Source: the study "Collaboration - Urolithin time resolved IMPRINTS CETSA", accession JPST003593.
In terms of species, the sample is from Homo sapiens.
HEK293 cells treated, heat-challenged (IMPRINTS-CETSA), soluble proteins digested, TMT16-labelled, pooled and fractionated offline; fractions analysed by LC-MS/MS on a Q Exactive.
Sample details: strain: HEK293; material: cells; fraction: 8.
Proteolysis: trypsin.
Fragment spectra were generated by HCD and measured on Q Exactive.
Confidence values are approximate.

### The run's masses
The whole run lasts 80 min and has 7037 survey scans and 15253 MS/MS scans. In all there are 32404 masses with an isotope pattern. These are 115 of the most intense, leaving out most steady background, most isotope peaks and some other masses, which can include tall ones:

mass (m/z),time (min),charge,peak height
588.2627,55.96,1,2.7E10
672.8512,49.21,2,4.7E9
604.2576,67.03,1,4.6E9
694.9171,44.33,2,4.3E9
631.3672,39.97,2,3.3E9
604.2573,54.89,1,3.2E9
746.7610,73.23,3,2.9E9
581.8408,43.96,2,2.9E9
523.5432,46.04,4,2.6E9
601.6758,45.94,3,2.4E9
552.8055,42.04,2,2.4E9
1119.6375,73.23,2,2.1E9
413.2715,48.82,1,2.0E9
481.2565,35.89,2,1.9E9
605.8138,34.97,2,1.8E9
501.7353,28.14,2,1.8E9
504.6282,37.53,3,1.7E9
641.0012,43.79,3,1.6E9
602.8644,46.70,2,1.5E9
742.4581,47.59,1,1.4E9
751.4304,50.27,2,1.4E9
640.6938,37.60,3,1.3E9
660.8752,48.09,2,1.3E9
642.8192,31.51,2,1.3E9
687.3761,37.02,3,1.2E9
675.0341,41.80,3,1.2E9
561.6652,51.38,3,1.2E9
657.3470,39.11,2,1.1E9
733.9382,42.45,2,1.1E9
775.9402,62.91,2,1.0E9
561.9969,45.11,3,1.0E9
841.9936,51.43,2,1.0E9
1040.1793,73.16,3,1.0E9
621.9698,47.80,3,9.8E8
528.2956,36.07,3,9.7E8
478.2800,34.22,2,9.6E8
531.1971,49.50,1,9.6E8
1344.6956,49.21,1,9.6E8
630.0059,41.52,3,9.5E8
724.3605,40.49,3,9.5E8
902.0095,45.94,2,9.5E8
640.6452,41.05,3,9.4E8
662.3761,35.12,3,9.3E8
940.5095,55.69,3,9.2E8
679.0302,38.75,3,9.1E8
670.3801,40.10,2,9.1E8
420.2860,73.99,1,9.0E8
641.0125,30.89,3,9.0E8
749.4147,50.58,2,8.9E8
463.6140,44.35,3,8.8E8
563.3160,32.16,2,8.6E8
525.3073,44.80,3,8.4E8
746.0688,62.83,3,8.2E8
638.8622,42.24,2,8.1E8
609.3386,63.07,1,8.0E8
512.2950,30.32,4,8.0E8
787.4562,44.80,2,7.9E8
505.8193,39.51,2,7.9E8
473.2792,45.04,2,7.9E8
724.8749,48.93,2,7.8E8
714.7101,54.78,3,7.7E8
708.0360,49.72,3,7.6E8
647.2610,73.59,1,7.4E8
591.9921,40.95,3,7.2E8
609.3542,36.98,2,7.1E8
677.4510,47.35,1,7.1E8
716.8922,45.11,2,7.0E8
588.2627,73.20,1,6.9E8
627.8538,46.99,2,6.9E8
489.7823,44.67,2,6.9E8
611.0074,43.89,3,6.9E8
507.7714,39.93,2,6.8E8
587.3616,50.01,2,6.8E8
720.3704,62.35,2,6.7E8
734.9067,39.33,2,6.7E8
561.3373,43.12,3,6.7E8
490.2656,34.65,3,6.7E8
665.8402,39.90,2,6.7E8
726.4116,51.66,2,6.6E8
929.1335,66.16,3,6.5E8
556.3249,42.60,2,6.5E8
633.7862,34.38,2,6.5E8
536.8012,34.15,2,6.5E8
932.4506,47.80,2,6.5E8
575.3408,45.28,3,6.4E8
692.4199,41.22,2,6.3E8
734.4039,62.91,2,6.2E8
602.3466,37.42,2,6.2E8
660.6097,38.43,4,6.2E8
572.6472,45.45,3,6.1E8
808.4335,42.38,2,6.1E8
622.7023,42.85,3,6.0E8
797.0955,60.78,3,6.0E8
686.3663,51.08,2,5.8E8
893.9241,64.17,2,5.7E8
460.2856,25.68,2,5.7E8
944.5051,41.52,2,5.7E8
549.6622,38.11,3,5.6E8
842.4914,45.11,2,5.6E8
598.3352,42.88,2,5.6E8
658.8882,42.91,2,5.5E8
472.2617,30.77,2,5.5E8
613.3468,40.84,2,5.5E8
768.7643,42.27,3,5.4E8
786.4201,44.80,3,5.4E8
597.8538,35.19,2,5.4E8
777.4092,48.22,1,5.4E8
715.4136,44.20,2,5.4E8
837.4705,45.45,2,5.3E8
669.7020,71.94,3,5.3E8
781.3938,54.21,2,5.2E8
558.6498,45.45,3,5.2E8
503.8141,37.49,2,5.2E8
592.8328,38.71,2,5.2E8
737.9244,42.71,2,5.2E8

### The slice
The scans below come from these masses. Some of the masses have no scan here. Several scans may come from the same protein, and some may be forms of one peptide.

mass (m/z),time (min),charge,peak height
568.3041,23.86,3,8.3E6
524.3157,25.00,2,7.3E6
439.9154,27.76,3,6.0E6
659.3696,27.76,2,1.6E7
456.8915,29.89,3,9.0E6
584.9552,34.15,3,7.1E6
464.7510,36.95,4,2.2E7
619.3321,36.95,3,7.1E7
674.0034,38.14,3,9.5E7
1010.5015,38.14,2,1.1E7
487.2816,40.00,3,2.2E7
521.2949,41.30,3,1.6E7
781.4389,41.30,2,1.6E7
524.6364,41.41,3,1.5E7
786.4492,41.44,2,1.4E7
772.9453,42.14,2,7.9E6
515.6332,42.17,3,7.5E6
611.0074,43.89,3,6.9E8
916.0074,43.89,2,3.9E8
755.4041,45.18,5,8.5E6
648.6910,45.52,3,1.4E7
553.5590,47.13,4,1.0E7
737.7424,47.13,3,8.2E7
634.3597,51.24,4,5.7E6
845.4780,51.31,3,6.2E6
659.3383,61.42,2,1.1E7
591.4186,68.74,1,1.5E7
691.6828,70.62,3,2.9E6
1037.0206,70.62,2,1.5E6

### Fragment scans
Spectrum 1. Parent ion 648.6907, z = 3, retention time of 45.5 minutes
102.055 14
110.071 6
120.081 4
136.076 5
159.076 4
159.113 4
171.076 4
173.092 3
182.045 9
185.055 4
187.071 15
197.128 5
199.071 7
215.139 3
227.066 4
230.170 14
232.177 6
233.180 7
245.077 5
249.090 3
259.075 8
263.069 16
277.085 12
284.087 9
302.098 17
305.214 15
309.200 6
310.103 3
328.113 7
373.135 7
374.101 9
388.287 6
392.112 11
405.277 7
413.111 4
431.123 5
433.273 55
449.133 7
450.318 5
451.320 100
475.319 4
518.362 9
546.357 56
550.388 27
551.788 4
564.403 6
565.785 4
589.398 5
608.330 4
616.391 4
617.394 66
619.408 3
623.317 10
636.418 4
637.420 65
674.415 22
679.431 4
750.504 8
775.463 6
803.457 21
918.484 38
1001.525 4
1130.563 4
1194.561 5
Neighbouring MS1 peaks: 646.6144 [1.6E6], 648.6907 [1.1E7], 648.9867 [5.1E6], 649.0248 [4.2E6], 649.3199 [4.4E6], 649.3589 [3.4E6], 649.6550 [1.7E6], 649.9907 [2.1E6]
Assigned peaks:
y1	451.320
y2	550.388
y3	637.420
y4	750.504
b1	433.273
b2	546.357
b3	617.394
b4	674.415
b5	803.457
b6	918.484
b8	1194.561
y3-H2O	619.408
b7-CH4SO	1001.525
b8-CH4SO	1130.563
a1	405.277
a2	518.362
a3	589.398
a5	775.463
GE-CO internal	159.076
GE internal	187.071
ED-H2O internal	227.066
ED internal	245.077
M(ox)E-CO internal	249.090
M(ox)E-H2O internal	259.075
DM(ox) internal	263.069
M(ox)E internal	277.085
GED-H2O internal	284.087
GED internal	302.098
AGED internal	373.135
EDM(ox)-H2O internal	374.101
EDM(ox) internal	392.112
GEDM(ox) internal	449.133
immonium E	102.055
tag ion	305.214
Candidate: (tmtpro)-QLAGEDM(ox)EISVK(tmtpro)
Chance of being right: 99%
Protein: Calpain-1 catalytic subunit (CAPN1, P07384)

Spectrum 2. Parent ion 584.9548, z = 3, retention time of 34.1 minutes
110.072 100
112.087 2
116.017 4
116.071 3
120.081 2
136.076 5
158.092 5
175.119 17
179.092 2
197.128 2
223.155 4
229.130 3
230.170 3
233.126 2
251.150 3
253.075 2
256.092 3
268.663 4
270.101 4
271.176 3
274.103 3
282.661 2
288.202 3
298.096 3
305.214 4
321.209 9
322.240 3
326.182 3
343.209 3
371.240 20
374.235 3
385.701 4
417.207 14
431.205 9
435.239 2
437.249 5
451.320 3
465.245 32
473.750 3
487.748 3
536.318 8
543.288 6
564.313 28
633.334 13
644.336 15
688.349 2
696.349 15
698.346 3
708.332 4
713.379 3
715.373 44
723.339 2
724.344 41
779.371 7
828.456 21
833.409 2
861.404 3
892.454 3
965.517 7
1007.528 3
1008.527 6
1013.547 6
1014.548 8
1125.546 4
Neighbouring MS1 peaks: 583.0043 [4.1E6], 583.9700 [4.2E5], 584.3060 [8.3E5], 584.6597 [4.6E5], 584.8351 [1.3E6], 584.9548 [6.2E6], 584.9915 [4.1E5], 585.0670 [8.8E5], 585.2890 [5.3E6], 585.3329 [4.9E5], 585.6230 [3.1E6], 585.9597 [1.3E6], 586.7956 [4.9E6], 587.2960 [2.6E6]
Assigned peaks:
y1	175.119
y2	288.202
y3	435.239
y6	708.332
y7	779.371
y8	892.454
b1	465.245
b2	564.313
b3	724.344
b4	861.404
b4^2+	431.205
b5^2+	487.748
y1-NH3	158.092
y2-NH3	271.176
y3-CH4SO	371.240
y5-CH4SO	543.288
y6-CH4SO	644.336
y7-CH4SO	715.373
y8-CH4SO	828.456
y9-CH4SO	965.517
y10-CH4SO	1125.546
a1	437.249
a2	536.318
a3	696.349
a4	833.409
HL-CO internal	223.155
HL internal	251.150
TGD-H2O internal	256.092
C(cam)H-CO internal	270.101
TGD internal	274.103
C(cam)H internal	298.096
immonium H	110.072
immonium R-NH3	112.087
tag ion	305.214
Candidate: (tmtpro)-C(cam)VC(cam)HLATGDM(ox)LR
Chance of being right: 99%
Protein: Adenylate kinase 2, mitochondrial (AK2, P54819)

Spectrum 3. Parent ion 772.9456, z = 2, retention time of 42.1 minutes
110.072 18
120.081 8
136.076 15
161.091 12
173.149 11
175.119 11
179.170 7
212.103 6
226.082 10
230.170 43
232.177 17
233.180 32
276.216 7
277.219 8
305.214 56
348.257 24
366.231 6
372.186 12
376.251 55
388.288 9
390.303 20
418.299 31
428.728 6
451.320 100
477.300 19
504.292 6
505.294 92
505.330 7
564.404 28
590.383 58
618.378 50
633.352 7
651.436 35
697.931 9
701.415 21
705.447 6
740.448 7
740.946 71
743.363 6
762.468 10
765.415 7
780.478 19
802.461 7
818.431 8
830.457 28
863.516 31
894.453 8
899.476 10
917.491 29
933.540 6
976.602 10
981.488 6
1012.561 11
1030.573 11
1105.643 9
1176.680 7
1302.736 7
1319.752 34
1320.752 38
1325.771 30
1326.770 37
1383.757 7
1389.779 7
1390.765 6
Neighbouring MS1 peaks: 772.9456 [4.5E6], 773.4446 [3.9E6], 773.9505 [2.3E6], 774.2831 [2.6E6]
Assigned peaks:
y1	451.320
y2	564.404
y3	651.436
y4	780.478
b1	376.251
b2	505.294
b3	618.378
b4	765.415
b5	894.453
b6	981.488
y4-H2O	762.468
y5-CH4SO	863.516
y6-CH4SO	976.602
y7-CH4SO	1105.643
b4-CH4SO	701.415
b5-CH4SO	830.457
b6-CH4SO	917.491
b7-CH4SO	1030.573
a1	348.257
a2	477.300
a3	590.383
p-CH4SO^2+	740.946
tag ion	305.214
Candidate: (tmtpro)-AEIM(ox)ESIK(tmtpro)
Chance of being right: 99%
Protein: Structural maintenance of chromosomes protein 1A (SMC1A, Q14683)

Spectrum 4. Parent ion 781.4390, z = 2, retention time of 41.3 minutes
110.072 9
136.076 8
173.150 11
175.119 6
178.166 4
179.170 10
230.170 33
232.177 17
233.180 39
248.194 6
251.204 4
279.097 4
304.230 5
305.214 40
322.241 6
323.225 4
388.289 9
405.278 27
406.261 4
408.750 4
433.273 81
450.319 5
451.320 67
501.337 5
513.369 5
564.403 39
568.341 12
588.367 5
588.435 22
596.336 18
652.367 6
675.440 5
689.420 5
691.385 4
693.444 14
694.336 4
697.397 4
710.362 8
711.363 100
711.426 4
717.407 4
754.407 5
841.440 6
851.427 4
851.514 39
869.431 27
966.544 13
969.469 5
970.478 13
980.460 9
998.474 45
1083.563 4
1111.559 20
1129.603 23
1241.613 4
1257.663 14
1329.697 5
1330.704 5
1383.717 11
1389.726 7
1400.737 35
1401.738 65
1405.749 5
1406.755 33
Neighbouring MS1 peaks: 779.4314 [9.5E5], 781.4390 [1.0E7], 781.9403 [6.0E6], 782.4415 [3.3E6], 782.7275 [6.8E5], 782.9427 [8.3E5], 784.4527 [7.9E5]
Assigned peaks:
y1	451.320
y2	564.403
y3	693.444
y5	851.514
y6	966.544
y7	1129.603
b1	433.273
b2	596.336
b3	711.363
b5	869.431
b6	998.474
b7	1111.559
y3-H2O	675.440
b3-NH3	694.336
b5-H2O	851.427
b6-H2O	980.460
a1	405.278
a2	568.341
a5	841.440
a6	970.478
a7	1083.563
YD internal	279.097
immonium Y	136.076
tag ion	305.214
Candidate: (tmtpro)-QYDASELK(tmtpro)
Chance of being right: 99%
Protein: Annexin A2 (ANXA2, P07355) (or a close relative)

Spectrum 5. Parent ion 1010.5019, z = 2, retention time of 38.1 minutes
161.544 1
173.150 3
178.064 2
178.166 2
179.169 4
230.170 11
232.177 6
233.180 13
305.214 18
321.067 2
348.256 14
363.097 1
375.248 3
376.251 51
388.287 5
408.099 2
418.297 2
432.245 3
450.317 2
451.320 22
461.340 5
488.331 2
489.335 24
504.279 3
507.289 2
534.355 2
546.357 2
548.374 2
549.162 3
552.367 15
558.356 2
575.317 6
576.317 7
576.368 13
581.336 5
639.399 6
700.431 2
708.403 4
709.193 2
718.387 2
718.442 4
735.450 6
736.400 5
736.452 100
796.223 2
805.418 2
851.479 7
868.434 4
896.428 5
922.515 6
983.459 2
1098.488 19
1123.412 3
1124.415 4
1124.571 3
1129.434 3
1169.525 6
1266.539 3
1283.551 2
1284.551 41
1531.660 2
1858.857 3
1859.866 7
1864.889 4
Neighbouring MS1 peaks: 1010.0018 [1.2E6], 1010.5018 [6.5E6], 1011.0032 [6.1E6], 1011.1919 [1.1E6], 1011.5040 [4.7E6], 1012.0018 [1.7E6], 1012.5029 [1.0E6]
Assigned peaks:
y1	451.320
y2	552.367
y3	639.399
y4	736.452
y5	851.479
y6	922.515
y8	1124.571
y11	1531.660
b1	376.251
b2	489.335
b3	576.368
b4	736.400
b5	896.428
b6	983.459
b7	1098.488
b8	1169.525
b9	1284.551
y2-H2O	534.355
y4-H2O	718.442
b3-H2O	558.356
b4-H2O	718.387
b9-H2O	1266.539
a1	348.256
a2	461.340
a3	548.374
a4	708.403
a5	868.434
C(cam)C(cam) internal	321.067
C(cam)SD internal	363.097
SC(cam)C(cam) internal	408.099
tag ion	305.214
Candidate: (tmtpro)-ALSC(cam)C(cam)SDADPSTK(tmtpro)
Chance of being right: 99%
Protein: Lactoylglutathione lyase (GLO1, Q04760)

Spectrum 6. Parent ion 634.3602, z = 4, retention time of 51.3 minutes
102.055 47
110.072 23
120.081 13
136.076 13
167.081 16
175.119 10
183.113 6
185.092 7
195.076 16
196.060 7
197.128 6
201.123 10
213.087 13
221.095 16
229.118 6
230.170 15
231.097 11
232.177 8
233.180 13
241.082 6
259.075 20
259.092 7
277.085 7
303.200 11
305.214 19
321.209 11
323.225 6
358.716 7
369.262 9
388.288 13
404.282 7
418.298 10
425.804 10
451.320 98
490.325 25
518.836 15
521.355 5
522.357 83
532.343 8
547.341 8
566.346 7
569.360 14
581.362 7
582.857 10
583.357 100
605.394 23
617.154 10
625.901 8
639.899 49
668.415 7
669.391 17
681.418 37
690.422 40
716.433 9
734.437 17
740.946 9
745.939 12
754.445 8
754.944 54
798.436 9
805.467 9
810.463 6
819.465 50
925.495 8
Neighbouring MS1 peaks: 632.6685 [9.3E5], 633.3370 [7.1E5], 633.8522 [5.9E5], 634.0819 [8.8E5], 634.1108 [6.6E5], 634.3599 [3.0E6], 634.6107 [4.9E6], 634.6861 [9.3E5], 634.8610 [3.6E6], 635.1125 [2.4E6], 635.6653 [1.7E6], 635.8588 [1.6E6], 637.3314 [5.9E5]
Assigned peaks:
y1	451.320
y2	522.357
y3	669.391
y4	798.436
b1^2+	369.262
b2^2+	425.804
b3^2+	490.325
b4^2+	518.836
b5^2+	583.357
b6^2+	639.899
b7^2+	690.422
b8^2+	754.944
b9^2+	819.465
y3-CH4SO	605.394
y4-CH4SO	734.437
b7-H2O^2+	681.418
b8-H2O^2+	745.939
b9-H2O^2+	810.463
EV-CO internal	201.123
TE-H2O internal	213.087
EV internal	229.118
TE internal	231.097
EE-H2O internal	241.082
EM(ox)-H2O internal	259.075
EE internal	259.092
EM(ox) internal	277.085
immonium E	102.055
tag ion	305.214
Candidate: (tmtpro)-K(tmtpro)LEGELTEEVEM(ox)AK(tmtpro)
Chance of being right: 99%
Protein: Structural maintenance of chromosomes protein 1A (SMC1A, Q14683)

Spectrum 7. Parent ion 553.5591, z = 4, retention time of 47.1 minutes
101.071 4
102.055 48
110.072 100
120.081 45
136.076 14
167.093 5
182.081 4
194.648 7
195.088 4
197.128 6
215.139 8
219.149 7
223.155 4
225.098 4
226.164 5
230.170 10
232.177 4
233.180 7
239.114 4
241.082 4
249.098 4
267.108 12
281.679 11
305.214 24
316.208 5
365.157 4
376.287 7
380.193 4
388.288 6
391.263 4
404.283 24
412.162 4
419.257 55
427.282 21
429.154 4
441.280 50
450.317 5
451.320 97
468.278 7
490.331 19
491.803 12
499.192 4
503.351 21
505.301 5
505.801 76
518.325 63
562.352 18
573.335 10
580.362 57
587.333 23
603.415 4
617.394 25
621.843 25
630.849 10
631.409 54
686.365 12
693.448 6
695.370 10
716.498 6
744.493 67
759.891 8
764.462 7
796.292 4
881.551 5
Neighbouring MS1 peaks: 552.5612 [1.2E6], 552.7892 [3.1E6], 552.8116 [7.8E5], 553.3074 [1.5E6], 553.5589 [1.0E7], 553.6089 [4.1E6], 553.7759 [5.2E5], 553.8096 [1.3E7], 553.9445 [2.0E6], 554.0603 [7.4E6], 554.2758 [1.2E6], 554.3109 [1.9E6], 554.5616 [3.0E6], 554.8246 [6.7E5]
Assigned peaks:
y1	451.320
y1^2+	226.164
y2	580.362
y3	693.448
b1	404.283
b2	503.351
b3	631.409
b4	744.493
b5	881.551
b5^2+	441.280
b6^2+	505.801
b7^2+	587.333
b8^2+	630.849
b9^2+	695.370
b10^2+	759.891
y2-H2O	562.352
y2-H2O^2+	281.679
b8-H2O^2+	621.843
b9-H2O^2+	686.365
a1	376.287
a3	603.415
a4	716.498
HE-CO internal	239.114
HE-H2O internal	249.098
HE internal	267.108
LHE internal	380.193
immonium Q	101.071
immonium E	102.055
immonium H	110.072
immonium Y	136.076
tag ion	305.214
Candidate: (tmtpro)-VVQLHEYSEELEK(tmtpro)
Chance of being right: 99%
Protein: Structural maintenance of chromosomes protein 1A (SMC1A, Q14683)

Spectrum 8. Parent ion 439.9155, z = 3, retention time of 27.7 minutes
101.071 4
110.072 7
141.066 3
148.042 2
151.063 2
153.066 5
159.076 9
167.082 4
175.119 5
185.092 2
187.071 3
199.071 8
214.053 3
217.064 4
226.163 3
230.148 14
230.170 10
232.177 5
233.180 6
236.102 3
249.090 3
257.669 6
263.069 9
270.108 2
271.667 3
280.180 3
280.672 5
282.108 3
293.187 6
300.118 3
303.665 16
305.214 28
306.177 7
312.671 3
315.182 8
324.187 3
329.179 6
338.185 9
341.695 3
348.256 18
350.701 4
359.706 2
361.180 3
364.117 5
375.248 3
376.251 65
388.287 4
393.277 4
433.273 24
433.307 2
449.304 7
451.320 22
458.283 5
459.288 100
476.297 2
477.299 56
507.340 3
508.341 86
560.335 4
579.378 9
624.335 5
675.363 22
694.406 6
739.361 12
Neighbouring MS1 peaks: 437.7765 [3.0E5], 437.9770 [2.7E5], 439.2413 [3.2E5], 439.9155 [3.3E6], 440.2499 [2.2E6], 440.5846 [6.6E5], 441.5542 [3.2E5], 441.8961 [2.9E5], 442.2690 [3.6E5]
Assigned peaks:
y1	451.320
y1^2+	226.163
y2	508.341
y3	579.378
y4	694.406
b1	376.251
b2	477.299
b3	624.335
b4	739.361
y1-H2O	433.307
b2-H2O	459.288
b3-CH4SO	560.335
b4-CH4SO	675.363
a1	348.256
a2	449.304
DA-CO internal	159.076
DA internal	187.071
TM(ox) internal	249.090
M(ox)D internal	263.069
TM(ox)D internal	364.117
tag ion	305.214
Candidate: (tmtpro)-ATM(ox)DAGK(tmtpro)
Chance of being right: 99%
Protein: Adenylate kinase 2, mitochondrial (AK2, P54819)

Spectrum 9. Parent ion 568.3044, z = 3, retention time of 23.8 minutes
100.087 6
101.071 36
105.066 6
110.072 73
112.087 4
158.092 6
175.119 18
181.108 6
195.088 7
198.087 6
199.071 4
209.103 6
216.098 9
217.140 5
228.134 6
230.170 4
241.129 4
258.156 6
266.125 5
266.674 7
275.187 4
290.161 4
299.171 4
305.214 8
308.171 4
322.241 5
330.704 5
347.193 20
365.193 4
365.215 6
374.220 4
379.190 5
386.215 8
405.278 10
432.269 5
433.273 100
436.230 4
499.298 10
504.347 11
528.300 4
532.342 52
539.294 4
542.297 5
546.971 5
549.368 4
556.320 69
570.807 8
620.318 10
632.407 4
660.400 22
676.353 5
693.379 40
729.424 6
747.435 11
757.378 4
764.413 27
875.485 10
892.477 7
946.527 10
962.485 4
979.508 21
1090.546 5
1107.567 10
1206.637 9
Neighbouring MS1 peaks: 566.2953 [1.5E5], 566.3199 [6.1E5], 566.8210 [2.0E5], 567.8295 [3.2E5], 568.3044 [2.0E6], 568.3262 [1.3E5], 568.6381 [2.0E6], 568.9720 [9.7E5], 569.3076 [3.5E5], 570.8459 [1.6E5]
Assigned peaks:
y1	175.119
y5	620.318
y6	757.378
y6^2+	379.190
b1	433.273
b2	532.342
b3	660.400
b4	747.435
b5	875.485
b6	946.527
b7^2+	542.297
b8^2+	570.807
y1-NH3	158.092
y2-CH4SO	258.156
y3-CH4SO	386.215
y4-CH4SO	499.298
y5-CH4SO	556.320
y6-CH4SO	693.379
y6-CH4SO^2+	347.193
y7-CH4SO	764.413
y8-CH4SO	892.477
y9-CH4SO	979.508
y10-CH4SO	1107.567
y11-CH4SO	1206.637
b4-H2O	729.424
a1	405.278
a2	504.347
a3	632.407
p-CH4SO^3+	546.971
AH-CO internal	181.108
HG internal	195.088
QS-H2O internal	198.087
AH internal	209.103
QS internal	216.098
VQ internal	228.134
AHG internal	266.125
GLQ internal	299.171
HGL internal	308.171
HGLQ internal	436.230
immonium Q	101.071
immonium H	110.072
immonium R-NH3	112.087
tag ion	305.214
Candidate: (tmtpro)-QVQSQAHGLQM(ox)R
Chance of being right: 99%
Protein: Structural maintenance of chromosomes protein 1A (SMC1A, Q14683)

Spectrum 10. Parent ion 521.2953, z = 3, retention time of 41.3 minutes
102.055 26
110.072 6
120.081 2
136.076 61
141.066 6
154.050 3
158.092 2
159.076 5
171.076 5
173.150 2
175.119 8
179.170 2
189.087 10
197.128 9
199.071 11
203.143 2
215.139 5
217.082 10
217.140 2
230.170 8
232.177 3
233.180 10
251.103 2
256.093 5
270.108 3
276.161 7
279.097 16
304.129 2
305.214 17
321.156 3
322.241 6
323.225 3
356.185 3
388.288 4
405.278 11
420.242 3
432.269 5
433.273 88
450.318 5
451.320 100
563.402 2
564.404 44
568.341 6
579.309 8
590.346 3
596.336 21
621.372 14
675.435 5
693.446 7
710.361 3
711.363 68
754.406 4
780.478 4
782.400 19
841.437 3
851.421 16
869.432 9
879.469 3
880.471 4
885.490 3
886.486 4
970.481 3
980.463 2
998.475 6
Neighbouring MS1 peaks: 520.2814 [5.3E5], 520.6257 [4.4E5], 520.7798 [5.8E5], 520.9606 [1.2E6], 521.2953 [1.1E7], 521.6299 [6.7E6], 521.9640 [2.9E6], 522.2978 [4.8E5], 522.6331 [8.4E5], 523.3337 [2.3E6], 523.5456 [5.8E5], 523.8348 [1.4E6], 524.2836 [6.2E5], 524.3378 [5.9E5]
The same neutral mass as scan 4, in a different charge state and at about the same time. The peaks in common include that scan's b1, b2, b3, b5, b6, y1, y2 and y3.
Assigned peaks:
y1	451.320
y2	564.404
y3	693.446
y4	780.478
b1	433.273
b2	596.336
b3	711.363
b4	782.400
b5	869.432
b6	998.475
y3-H2O	675.435
b2-NH3	579.309
b5-H2O	851.421
b6-H2O	980.463
a1	405.278
a2	568.341
a4	754.406
a5	841.437
a6	970.481
AS-H2O internal	141.066
AS internal	159.076
SE-CO internal	189.087
SE-H2O internal	199.071
SE internal	217.082
YD-CO internal	251.103
YD internal	279.097
immonium E	102.055
immonium Y	136.076
tag ion	305.214
Candidate: (tmtpro)-QYDASELK(tmtpro)
Chance of being right: 99%
Protein: Annexin A2 (ANXA2, P07355) (or a close relative)

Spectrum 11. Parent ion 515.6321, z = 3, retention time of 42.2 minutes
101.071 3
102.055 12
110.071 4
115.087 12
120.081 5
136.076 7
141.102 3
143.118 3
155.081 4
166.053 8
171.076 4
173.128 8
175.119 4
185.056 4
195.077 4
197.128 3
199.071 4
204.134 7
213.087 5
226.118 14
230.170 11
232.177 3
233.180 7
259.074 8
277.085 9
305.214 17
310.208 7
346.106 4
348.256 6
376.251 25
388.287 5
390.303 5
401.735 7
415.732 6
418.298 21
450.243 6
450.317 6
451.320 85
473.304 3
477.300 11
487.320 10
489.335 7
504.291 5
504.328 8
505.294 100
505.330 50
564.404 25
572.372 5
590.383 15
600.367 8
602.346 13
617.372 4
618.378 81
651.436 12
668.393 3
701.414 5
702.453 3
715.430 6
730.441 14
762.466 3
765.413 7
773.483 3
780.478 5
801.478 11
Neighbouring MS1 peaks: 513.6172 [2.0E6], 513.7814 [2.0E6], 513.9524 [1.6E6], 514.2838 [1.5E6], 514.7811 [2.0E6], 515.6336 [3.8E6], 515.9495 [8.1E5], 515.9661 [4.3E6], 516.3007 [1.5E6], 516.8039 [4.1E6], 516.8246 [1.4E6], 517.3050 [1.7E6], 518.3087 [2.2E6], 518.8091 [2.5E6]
The same neutral mass as scan 3, at another charge and at about the same time. Recurring here: scan 3's b1, b2, b3, b4, y1, y2, y3 and y4.
Assigned peaks:
y1	451.320
y2	564.404
y3	651.436
y4	780.478
b1	376.251
b2	505.294
b3	618.378
b4	765.413
y4-H2O	762.466
b3-H2O	600.367
b4-CH4SO	701.414
a1	348.256
a2	477.300
a3	590.383
M(ox)E-H2O internal	259.074
M(ox)E internal	277.085
immonium E	102.055
tag ion	305.214
Candidate: (tmtpro)-AEIM(ox)ESIK(tmtpro)
Chance of being right: 99%
Protein: Structural maintenance of chromosomes protein 1A (SMC1A, Q14683)

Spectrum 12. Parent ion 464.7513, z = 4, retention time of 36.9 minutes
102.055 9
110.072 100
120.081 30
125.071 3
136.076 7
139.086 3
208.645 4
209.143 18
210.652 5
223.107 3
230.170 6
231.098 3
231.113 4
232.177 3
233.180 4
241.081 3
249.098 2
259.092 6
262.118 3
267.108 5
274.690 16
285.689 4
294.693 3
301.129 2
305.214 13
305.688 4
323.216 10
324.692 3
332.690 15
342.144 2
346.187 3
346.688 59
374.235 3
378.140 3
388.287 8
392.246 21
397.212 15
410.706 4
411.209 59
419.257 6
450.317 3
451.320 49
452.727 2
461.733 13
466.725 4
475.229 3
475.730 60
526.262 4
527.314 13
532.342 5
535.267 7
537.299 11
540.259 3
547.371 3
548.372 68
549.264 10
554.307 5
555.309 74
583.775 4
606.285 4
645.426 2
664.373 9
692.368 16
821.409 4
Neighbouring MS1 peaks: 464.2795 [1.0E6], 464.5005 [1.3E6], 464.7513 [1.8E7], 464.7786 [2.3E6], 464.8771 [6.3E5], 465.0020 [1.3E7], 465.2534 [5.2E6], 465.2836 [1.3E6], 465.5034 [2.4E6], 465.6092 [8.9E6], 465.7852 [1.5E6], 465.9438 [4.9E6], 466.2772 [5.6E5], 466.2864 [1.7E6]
Assigned peaks:
y1	451.320
y2	548.372
y2^2+	274.690
y3	645.426
y3^2+	323.216
b1	392.246
b2	555.309
b3	692.368
b3^2+	346.688
b4	821.409
b4^2+	411.209
b5^2+	475.730
b6^2+	549.264
b7^2+	606.285
b2-H2O	537.299
b5-H2O^2+	466.725
b6-H2O^2+	540.259
a2	527.314
a3	664.373
EE-CO internal	231.098
EE-H2O internal	241.081
HE-H2O internal	249.098
EE internal	259.092
FN internal	262.118
HE internal	267.108
YH internal	301.129
immonium E	102.055
immonium H	110.072
immonium F	120.081
immonium Y	136.076
tag ion	305.214
Candidate: (tmtpro)-SYHEEFNPPK(tmtpro)
Chance of being right: 99%
Protein: Adenylate kinase 2, mitochondrial (AK2, P54819)

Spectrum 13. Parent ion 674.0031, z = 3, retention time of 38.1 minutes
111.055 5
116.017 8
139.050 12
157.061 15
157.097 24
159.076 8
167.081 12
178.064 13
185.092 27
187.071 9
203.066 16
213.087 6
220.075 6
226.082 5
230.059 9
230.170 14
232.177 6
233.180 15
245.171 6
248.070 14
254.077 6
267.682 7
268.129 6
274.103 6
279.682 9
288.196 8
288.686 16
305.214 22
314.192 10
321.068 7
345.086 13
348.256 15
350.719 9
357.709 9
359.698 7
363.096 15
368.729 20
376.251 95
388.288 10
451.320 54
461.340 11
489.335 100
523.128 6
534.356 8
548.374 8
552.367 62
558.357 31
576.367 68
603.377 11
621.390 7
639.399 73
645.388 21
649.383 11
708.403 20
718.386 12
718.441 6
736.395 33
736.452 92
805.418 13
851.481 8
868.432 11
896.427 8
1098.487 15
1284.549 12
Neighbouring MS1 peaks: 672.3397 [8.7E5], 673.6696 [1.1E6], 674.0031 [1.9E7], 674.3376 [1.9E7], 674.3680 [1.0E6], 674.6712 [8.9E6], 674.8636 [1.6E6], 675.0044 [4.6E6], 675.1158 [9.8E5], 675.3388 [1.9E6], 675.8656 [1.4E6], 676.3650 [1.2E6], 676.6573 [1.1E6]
The same neutral mass as scan 5, in a different charge state and at about the same time. Recurring here: scan 5's b5, b7, b9, y1, y2, y3, y4 and y5.
Assigned peaks:
y1	451.320
y2	552.367
y3	639.399
y4	736.452
y4^2+	368.729
y5	851.481
b1	376.251
b2	489.335
b3	576.367
b4	736.395
b5	896.427
b7	1098.487
b9	1284.549
y2-H2O	534.356
y2-H2O^2+	267.682
y3-H2O	621.390
y4-H2O	718.441
b3-H2O	558.357
b4-H2O	718.386
a1	348.256
a2	461.340
a3	548.374
a4	708.403
a5	868.432
PS-CO internal	157.097
DA-CO internal	159.076
PS-H2O internal	167.081
PS internal	185.092
DA internal	187.071
SD internal	203.066
DP internal	213.087
SC(cam)-CO internal	220.075
SC(cam)-H2O internal	230.059
SC(cam) internal	248.070
SDA internal	274.103
C(cam)C(cam) internal	321.068
C(cam)SD-H2O internal	345.086
C(cam)SD internal	363.096
C(cam)C(cam)SD internal	523.128
tag ion	305.214
Candidate: (tmtpro)-ALSC(cam)C(cam)SDADPSTK(tmtpro)
Chance of being right: 99%
Protein: Lactoylglutathione lyase (GLO1, Q04760)

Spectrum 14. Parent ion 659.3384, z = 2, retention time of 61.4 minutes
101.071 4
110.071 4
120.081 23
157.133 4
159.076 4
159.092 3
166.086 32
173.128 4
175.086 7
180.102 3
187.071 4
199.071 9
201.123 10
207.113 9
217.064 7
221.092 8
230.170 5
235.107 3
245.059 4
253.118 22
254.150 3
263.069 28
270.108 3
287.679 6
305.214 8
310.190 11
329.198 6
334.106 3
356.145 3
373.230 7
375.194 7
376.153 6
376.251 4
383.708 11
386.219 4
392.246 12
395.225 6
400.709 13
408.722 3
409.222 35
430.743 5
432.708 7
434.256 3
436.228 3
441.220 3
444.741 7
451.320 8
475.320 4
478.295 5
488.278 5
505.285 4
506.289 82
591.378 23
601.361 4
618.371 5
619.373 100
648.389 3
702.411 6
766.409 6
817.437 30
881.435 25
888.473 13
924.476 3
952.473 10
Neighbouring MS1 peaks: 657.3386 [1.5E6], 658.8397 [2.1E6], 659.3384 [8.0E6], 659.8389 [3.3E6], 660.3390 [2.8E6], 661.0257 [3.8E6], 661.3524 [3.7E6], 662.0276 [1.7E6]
Assigned peaks:
y1	166.086
y2	253.118
b1	392.246
b2	506.289
b3	619.373
b4	766.409
b5	881.435
b6	952.473
y2-H2O	235.107
b2-H2O	488.278
b3-H2O	601.361
b4-CH4SO	702.411
b5-CH4SO	817.437
b6-CH4SO	888.473
a2	478.295
a3	591.378
a6	924.476
DA-CO internal	159.076
IS-CO internal	173.128
DA internal	187.071
IS internal	201.123
M(ox)D internal	263.069
M(ox)DA internal	334.106
LM(ox)D internal	376.153
immonium F	120.081
tag ion	305.214
Candidate: (tmtpro)-SNLM(ox)DAISF
Chance of being right: 99%
Protein: Structural maintenance of chromosomes protein 1A (SMC1A, Q14683)

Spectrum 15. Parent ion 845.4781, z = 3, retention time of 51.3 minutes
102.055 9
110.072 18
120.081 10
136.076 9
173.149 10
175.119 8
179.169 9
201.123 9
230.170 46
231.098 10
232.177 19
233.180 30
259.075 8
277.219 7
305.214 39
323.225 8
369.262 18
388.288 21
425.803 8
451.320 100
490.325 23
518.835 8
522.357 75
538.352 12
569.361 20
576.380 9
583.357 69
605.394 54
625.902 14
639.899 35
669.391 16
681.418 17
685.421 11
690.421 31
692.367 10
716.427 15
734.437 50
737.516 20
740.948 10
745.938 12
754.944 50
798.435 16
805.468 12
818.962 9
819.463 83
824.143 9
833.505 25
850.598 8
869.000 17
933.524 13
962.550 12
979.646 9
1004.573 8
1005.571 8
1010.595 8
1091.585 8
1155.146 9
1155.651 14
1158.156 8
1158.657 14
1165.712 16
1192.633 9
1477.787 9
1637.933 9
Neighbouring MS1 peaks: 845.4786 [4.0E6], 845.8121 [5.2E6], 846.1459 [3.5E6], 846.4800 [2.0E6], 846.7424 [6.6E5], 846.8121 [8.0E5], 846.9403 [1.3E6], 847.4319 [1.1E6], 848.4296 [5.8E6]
Same neutral mass as scan 6, in a different charge state and at about the same time. The peaks in common include that scan's b6^2+, b7^2+, b8^2+, b9^2+, y1, y2, y3 and y4.
Assigned peaks:
y1	451.320
y2	522.357
y3	669.391
y4	798.435
b1	737.516
b1^2+	369.262
b2	850.598
b2^2+	425.803
b3	979.646
b3^2+	490.325
b4^2+	518.835
b5	1165.712
b5^2+	583.357
b6^2+	639.899
b7^2+	690.421
b8^2+	754.944
b9	1637.933
b9^2+	819.463
b10^2+	869.000
b11^2+	933.524
y3-CH4SO	605.394
y4-CH4SO	734.437
y5-CH4SO	833.505
y6-CH4SO	962.550
y7-CH4SO	1091.585
y8-CH4SO	1192.633
b7-H2O^2+	681.418
b8-H2O^2+	745.938
p-CH4SO^3+	824.143
TE internal	231.098
immonium E	102.055
tag ion	305.214
Candidate: (tmtpro)-K(tmtpro)LEGELTEEVEM(ox)AK(tmtpro)
Chance of being right: 99%
Protein: Structural maintenance of chromosomes protein 1A (SMC1A, Q14683)

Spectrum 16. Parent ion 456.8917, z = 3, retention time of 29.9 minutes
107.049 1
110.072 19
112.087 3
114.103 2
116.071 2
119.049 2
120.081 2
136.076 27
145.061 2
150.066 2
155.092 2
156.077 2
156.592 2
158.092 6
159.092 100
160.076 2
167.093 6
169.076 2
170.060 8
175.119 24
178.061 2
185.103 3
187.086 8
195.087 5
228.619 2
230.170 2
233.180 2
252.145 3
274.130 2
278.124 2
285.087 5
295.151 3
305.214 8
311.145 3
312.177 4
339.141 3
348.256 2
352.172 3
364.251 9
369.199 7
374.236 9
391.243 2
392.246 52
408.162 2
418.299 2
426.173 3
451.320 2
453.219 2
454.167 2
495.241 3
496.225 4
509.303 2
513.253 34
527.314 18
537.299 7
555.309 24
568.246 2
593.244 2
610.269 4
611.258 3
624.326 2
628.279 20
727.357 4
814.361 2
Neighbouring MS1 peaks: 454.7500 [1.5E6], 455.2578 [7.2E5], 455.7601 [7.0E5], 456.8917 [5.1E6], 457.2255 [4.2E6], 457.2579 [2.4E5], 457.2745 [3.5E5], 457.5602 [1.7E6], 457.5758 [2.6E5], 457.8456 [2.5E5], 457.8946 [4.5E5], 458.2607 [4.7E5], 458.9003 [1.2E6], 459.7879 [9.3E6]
Assigned peaks:
y1	175.119
y2	312.177
y2^2+	156.592
y3	369.199
y3^2+	185.103
y4^2+	228.619
y5	513.253
y6	628.279
y7	814.361
b1	392.246
b2	555.309
y1-NH3	158.092
y2-NH3	295.151
y3-NH3	352.172
y5-H2O	495.241
y5-NH3	496.225
y6-H2O	610.269
y6-NH3	611.258
b2-H2O	537.299
a1	364.251
a2	527.314
GS internal	145.061
GH-CO internal	167.093
GH internal	195.087
GSGH internal	339.141
immonium H	110.072
immonium R-NH3	112.087
immonium Y	136.076
immonium W	159.092
tag ion	305.214
Candidate: (tmtpro)-SYWDGSGHR
Chance of being right: 99%
Protein: Protein FAM50A (FAM50A, Q14320) (or a close relative)

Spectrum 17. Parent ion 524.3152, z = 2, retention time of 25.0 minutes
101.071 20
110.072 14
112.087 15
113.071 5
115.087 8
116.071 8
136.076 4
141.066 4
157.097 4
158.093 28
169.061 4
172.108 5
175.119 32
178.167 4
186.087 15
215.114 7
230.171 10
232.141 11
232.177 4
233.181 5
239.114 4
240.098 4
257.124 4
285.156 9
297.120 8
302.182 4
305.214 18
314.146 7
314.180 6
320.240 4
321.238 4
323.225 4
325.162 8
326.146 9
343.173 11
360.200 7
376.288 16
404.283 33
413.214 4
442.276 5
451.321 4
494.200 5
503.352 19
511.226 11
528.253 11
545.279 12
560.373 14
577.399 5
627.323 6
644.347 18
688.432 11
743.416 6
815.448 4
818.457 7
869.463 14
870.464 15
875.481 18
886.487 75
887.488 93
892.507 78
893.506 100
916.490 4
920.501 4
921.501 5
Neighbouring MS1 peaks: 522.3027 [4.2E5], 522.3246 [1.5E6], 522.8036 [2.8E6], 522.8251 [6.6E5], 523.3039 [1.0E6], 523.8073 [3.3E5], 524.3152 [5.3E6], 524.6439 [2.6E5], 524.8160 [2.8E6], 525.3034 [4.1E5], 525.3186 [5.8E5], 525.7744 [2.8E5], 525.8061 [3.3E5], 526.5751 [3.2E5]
Assigned peaks:
y1	175.119
y2	232.141
y3	360.200
y5	545.279
y6	644.347
b1	404.283
b2	503.352
b3	560.373
b4	688.432
y1-NH3	158.093
y2-NH3	215.114
y3-NH3	343.173
y5-NH3	528.253
y6-NH3	627.323
a1	376.288
VGQ internal	285.156
GQQ internal	314.146
VGQQ internal	413.214
immonium Q	101.071
immonium R-NH3	112.087
tag ion	305.214
Candidate: (tmtpro)-VVGQQGR
Chance of being right: 99%
Protein: Tripeptidyl-peptidase 1 (TPP1, O14773)

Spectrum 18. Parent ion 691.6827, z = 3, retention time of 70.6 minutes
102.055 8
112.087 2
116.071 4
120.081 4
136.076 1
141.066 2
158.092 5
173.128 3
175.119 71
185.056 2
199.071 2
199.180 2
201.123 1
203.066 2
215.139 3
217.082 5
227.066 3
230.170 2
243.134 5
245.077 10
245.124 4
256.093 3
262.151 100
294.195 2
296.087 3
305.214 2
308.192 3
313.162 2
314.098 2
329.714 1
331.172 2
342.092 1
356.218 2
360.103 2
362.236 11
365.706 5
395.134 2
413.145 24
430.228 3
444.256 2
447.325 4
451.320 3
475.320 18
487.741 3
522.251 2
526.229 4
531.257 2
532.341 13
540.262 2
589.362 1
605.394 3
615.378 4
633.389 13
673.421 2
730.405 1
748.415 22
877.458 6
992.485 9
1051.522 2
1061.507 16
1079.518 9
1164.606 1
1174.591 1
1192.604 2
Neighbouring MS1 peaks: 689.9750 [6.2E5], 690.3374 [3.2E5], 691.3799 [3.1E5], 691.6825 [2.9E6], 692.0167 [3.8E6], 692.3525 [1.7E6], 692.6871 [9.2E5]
Assigned peaks:
y1	175.119
y2	262.151
y3	413.145
y4	526.229
b1	362.236
b2	475.320
b3	532.341
b4	633.389
b5	748.415
b6	877.458
b7	992.485
b8	1079.518
b9	1192.604
y1-NH3	158.092
y2-NH3	245.124
y3-H2O	395.134
b4-H2O	615.378
b5-H2O	730.405
b8-H2O	1061.507
b9-H2O	1174.591
a2	447.325
a4	605.394
a8	1051.522
a9	1164.606
SL-CO internal	173.128
DS-H2O internal	185.056
TD-H2O internal	199.071
SL internal	201.123
DS internal	203.066
IE-CO internal	215.139
TD internal	217.082
DE-H2O internal	227.066
IE internal	243.134
DE internal	245.077
DED-H2O internal	342.092
LIE internal	356.218
DED internal	360.103
immonium E	102.055
immonium R-NH3	112.087
tag ion	305.214
Candidate: (tmtpro)-GLGTDEDSLIEIIC(triox)SR
Chance of being right: 90%
Protein: Annexin A2 (ANXA2, P07355) (or a close relative)

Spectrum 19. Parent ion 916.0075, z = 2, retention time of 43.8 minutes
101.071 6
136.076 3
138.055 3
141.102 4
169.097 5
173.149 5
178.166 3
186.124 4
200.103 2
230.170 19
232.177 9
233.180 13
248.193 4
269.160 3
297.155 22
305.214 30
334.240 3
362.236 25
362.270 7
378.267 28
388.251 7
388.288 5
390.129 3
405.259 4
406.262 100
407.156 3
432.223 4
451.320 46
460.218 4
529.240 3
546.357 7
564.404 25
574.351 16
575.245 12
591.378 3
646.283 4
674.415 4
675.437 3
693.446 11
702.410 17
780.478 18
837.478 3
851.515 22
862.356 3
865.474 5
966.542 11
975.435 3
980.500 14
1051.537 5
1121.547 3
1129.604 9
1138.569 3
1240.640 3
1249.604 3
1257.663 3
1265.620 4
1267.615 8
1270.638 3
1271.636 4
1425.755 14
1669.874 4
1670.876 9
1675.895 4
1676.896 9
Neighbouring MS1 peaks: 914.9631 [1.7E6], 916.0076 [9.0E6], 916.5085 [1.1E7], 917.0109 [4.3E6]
Compared with scan 10, this peptide measures about 269.14 Da heavier. Shared peaks include that scan's y1, y2, y3 and y4. Shifted by that mass: scan 10's b1 to 702.410 (b4 here), b2 to 865.474 (b5 here), b3 to 980.500 (b6 here), b4 to 1051.537 (b7 here), b5 to 1138.569 (b8 here).
Assigned peaks:
y1	451.320
y2	564.404
y3	693.446
y4	780.478
y5	851.515
y6	966.542
y7	1129.604
y8	1257.663
y10	1425.755
b1	406.262
b3	574.351
b4	702.410
b5	865.474
b6	980.500
b7	1051.537
b8	1138.569
b9	1267.615
y3-H2O	675.437
y8-NH3	1240.640
b8-NH3	1121.547
b9-H2O	1249.604
a1	378.267
a3	546.357
a4	674.415
a5	837.478
PA-CO internal	141.102
PA internal	169.097
AQ internal	200.103
PAQ internal	297.155
QYD internal	407.156
PAQY internal	460.218
PAQYD internal	575.245
PAQYDA internal	646.283
immonium Q	101.071
immonium Y	136.076
tag ion	305.214
Candidate: (tmtpro)-TPAQYDASELK(tmtpro)
Chance of being right: 99%
Protein: Annexin A2 (ANXA2, P07355) (or a close relative)

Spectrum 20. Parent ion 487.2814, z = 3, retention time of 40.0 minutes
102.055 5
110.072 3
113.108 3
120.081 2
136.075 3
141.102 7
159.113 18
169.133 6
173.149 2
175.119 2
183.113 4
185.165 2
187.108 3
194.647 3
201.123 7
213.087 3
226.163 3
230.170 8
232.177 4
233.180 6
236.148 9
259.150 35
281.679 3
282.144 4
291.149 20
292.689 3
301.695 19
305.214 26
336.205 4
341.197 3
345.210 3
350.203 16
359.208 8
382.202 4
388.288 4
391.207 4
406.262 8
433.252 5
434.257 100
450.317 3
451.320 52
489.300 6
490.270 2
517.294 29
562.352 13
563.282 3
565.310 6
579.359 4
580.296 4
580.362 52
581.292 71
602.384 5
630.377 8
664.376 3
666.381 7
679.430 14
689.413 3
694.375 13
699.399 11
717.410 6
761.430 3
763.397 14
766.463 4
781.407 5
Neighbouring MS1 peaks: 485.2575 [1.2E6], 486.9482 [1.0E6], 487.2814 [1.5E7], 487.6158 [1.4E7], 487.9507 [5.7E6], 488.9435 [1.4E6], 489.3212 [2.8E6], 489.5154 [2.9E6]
Assigned peaks:
y1	451.320
y1^2+	226.163
y2	580.362
y3	679.430
y4	766.463
b1	434.257
b2	581.292
b3	694.375
b4	781.407
y2-H2O	562.352
y2-H2O^2+	281.679
b2-CH4SO	517.294
b2-H2O	563.282
b3-CH4SO	630.377
b4-CH4SO	717.410
b4-H2O	763.397
a1	406.262
a3	666.381
SV-CO internal	159.113
LS-H2O internal	183.113
SV internal	187.108
LS internal	201.123
immonium E	102.055
tag ion	305.214
Candidate: (tmtpro)-EM(ox)LSVEK(tmtpro)
Chance of being right: 99%
Protein: Structural maintenance of chromosomes protein 1A (SMC1A, Q14683)

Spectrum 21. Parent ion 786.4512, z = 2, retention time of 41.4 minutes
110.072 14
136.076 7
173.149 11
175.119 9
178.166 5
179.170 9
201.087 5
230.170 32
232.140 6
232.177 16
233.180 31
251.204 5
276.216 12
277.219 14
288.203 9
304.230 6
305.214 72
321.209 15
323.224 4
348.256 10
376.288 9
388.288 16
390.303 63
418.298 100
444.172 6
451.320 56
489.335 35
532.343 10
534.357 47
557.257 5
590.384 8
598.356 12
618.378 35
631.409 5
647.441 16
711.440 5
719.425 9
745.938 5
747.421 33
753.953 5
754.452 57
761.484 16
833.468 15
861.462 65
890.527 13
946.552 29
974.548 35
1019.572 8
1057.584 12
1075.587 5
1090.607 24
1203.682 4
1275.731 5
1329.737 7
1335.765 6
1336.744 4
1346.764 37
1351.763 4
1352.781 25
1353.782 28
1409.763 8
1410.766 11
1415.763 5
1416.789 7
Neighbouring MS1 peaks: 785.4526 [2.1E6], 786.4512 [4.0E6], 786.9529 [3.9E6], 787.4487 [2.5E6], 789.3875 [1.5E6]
Assigned peaks:
y1	451.320
y2	598.356
y3	711.440
b1	418.298
b2	489.335
b3	618.378
b4	747.421
b5	861.462
b6	974.548
y2-CH4SO	534.357
y3-CH4SO	647.441
y4-CH4SO	761.484
y5-CH4SO	890.527
y6-CH4SO	1019.572
y7-CH4SO	1090.607
b7-CH4SO	1057.584
a1	390.303
a3	590.384
a4	719.425
a5	833.468
a6	946.552
p-CH4SO^2+	754.452
AEEN internal	444.172
tag ion	305.214
Candidate: (tmtpro)-IAEENIM(ox)K(tmtpro)
Chance of being right: 99%
Protein: Protein FAM50A (FAM50A, Q14320)

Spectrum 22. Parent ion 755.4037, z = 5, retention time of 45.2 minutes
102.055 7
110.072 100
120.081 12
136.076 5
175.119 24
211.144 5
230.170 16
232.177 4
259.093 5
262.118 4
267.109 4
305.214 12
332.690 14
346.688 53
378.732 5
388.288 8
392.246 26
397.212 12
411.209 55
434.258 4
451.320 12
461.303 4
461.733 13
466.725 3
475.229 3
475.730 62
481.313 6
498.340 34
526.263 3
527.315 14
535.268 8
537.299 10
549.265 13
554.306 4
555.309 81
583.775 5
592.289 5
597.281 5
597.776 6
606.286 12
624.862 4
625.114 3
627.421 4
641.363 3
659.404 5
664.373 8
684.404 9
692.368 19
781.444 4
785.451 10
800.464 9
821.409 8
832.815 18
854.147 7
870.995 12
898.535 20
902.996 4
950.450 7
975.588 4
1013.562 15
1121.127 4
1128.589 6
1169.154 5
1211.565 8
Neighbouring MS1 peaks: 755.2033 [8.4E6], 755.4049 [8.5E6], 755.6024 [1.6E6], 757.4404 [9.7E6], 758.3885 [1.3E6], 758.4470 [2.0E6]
Assigned peaks:
y1	175.119
y4	498.340
y6	684.404
y7	785.451
y8	898.535
y9	1013.562
y10	1128.589
y13^2+	902.996
y17^3+	854.147
b1	392.246
b2	555.309
b3	692.368
b3^2+	346.688
b4	821.409
b4^2+	411.209
b5	950.450
b5^2+	475.730
b6^2+	549.265
b7	1211.565
b7^2+	606.286
y4-NH3	481.313
y13-CH4SO^2+	870.995
b2-H2O	537.299
b5-H2O^2+	466.725
b7-H2O^2+	597.281
b7-NH3^2+	597.776
a2	527.315
a3	664.373
PL internal	211.144
EE internal	259.093
FN internal	262.118
HE internal	267.109
PK(tmtpro)E internal	659.404
immonium E	102.055
immonium H	110.072
immonium F	120.081
immonium Y	136.076
tag ion	305.214
Candidate: (tmtpro)-SYHEEFNPPK(tmtpro)EPM(ox)K(tmtpro)DDITGEPLIR picked at isotope +2
Chance of being right: 99%
Protein: Adenylate kinase 2, mitochondrial (AK2, P54819)

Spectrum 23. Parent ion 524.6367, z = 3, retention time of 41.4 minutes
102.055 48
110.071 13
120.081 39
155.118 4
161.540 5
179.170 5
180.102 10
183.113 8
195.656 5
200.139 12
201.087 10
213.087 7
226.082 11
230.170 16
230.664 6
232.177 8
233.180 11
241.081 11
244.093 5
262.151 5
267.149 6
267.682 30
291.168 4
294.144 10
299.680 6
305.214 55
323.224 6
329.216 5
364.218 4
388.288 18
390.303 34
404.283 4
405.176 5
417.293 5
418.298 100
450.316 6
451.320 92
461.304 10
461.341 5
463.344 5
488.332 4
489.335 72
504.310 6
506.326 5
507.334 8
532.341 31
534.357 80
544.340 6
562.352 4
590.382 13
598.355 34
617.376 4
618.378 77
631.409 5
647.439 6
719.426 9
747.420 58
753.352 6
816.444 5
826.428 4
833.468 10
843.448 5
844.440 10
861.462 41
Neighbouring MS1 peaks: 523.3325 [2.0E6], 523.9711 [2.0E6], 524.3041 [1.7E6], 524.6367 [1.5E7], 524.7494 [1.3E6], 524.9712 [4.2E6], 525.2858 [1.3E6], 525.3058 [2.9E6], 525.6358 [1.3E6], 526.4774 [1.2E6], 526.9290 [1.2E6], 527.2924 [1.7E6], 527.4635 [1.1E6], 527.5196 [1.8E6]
Same neutral mass as scan 21, at another charge and at about the same time. Shared peaks include that scan's b1, b2, b3, b4, b5, y1 and y2.
Assigned peaks:
y1	451.320
y2	598.355
y2^2+	299.680
b1	418.298
b2	489.335
b3	618.378
b4	747.420
b5	861.462
y2-CH4SO	534.357
y2-CH4SO^2+	267.682
y2-NH3^2+	291.168
y3-CH4SO	647.439
b5-H2O	843.448
b5-NH3	844.440
a1	390.303
a2	461.341
a3	590.382
a4	719.426
a5	833.468
AE internal	201.087
EN-H2O internal	226.082
EN internal	244.093
immonium E	102.055
tag ion	305.214
Candidate: (tmtpro)-IAEENIM(ox)K(tmtpro)
Chance of being right: 99%
Protein: Protein FAM50A (FAM50A, Q14320)

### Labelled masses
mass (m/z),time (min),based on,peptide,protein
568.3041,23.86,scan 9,(tmtpro)-QVQSQAHGLQM(ox)R,SMC1A
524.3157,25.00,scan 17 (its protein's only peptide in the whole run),(tmtpro)-VVGQQGR,TPP1 (rests on one peptide)
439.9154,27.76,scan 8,(tmtpro)-ATM(ox)DAGK(tmtpro),AK2
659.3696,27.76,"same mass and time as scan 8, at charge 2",(tmtpro)-ATM(ox)DAGK(tmtpro),AK2
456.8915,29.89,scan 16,(tmtpro)-SYWDGSGHR,FAM50A (or a close relative)
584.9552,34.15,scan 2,(tmtpro)-C(cam)VC(cam)HLATGDM(ox)LR,AK2
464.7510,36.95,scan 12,(tmtpro)-SYHEEFNPPK(tmtpro),AK2
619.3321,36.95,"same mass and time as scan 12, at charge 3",(tmtpro)-SYHEEFNPPK(tmtpro),AK2
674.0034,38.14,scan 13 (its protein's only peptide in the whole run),(tmtpro)-ALSC(cam)C(cam)SDADPSTK(tmtpro),GLO1 (rests on one peptide)
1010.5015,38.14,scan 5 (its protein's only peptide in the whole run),(tmtpro)-ALSC(cam)C(cam)SDADPSTK(tmtpro),GLO1 (rests on one peptide)
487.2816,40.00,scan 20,(tmtpro)-EM(ox)LSVEK(tmtpro),SMC1A
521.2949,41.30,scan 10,(tmtpro)-QYDASELK(tmtpro),ANXA2 (or a close relative)
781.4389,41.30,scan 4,(tmtpro)-QYDASELK(tmtpro),ANXA2 (or a close relative)
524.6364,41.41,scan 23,(tmtpro)-IAEENIM(ox)K(tmtpro),FAM50A
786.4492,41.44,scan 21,(tmtpro)-IAEENIM(ox)K(tmtpro),FAM50A
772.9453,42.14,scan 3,(tmtpro)-AEIM(ox)ESIK(tmtpro),SMC1A
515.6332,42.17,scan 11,(tmtpro)-AEIM(ox)ESIK(tmtpro),SMC1A
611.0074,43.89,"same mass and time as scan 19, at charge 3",(tmtpro)-TPAQYDASELK(tmtpro),ANXA2 (or a close relative)
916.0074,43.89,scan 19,(tmtpro)-TPAQYDASELK(tmtpro),ANXA2 (or a close relative)
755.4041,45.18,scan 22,(tmtpro)-SYHEEFNPPK(tmtpro)EPM(ox)K(tmtpro)DDITGEPLIR picked at isotope +2,AK2
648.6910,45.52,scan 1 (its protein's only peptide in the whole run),(tmtpro)-QLAGEDM(ox)EISVK(tmtpro),CAPN1 (rests on one peptide)
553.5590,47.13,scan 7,(tmtpro)-VVQLHEYSEELEK(tmtpro),SMC1A
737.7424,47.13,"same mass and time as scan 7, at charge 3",(tmtpro)-VVQLHEYSEELEK(tmtpro),SMC1A
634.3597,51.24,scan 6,(tmtpro)-K(tmtpro)LEGELTEEVEM(ox)AK(tmtpro),SMC1A
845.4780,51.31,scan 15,(tmtpro)-K(tmtpro)LEGELTEEVEM(ox)AK(tmtpro),SMC1A
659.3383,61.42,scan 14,(tmtpro)-SNLM(ox)DAISF,SMC1A
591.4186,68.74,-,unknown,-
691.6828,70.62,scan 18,(tmtpro)-GLGTDEDSLIEIIC(triox)SR,ANXA2 (or a close relative)
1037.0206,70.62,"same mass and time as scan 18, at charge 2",(tmtpro)-GLGTDEDSLIEIIC(triox)SR,ANXA2 (or a close relative)

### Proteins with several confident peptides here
- Scans 2, 8, 12 and 22: 4 peptides of Adenylate kinase 2, mitochondrial (AK2, P54819). These scans cover residues 40-51, 66-72 and 151-174 of its 239 residues.
- Scans 3, 6, 7, 9, 11, 14, 15 and 20: 6 peptides of Structural maintenance of chromosomes protein 1A (SMC1A, Q14683). These scans cover residues 39-47, 111-123, 339-345, 454-467, 501-508 and 700-711 of its 1233 residues.
- Scans 4, 10, 18 and 19: 3 peptides of Annexin A2 (ANXA2, P07355). These scans cover residues 105-115 and 120-135 of its 339 residues. Each could also come from a close relative.
- Scans 16, 21 and 23: 2 peptides of Protein FAM50A (FAM50A, Q14320). These scans cover residues 35-42 and 204-212 of its 339 residues. 1 of the peptides could also come from a close relative.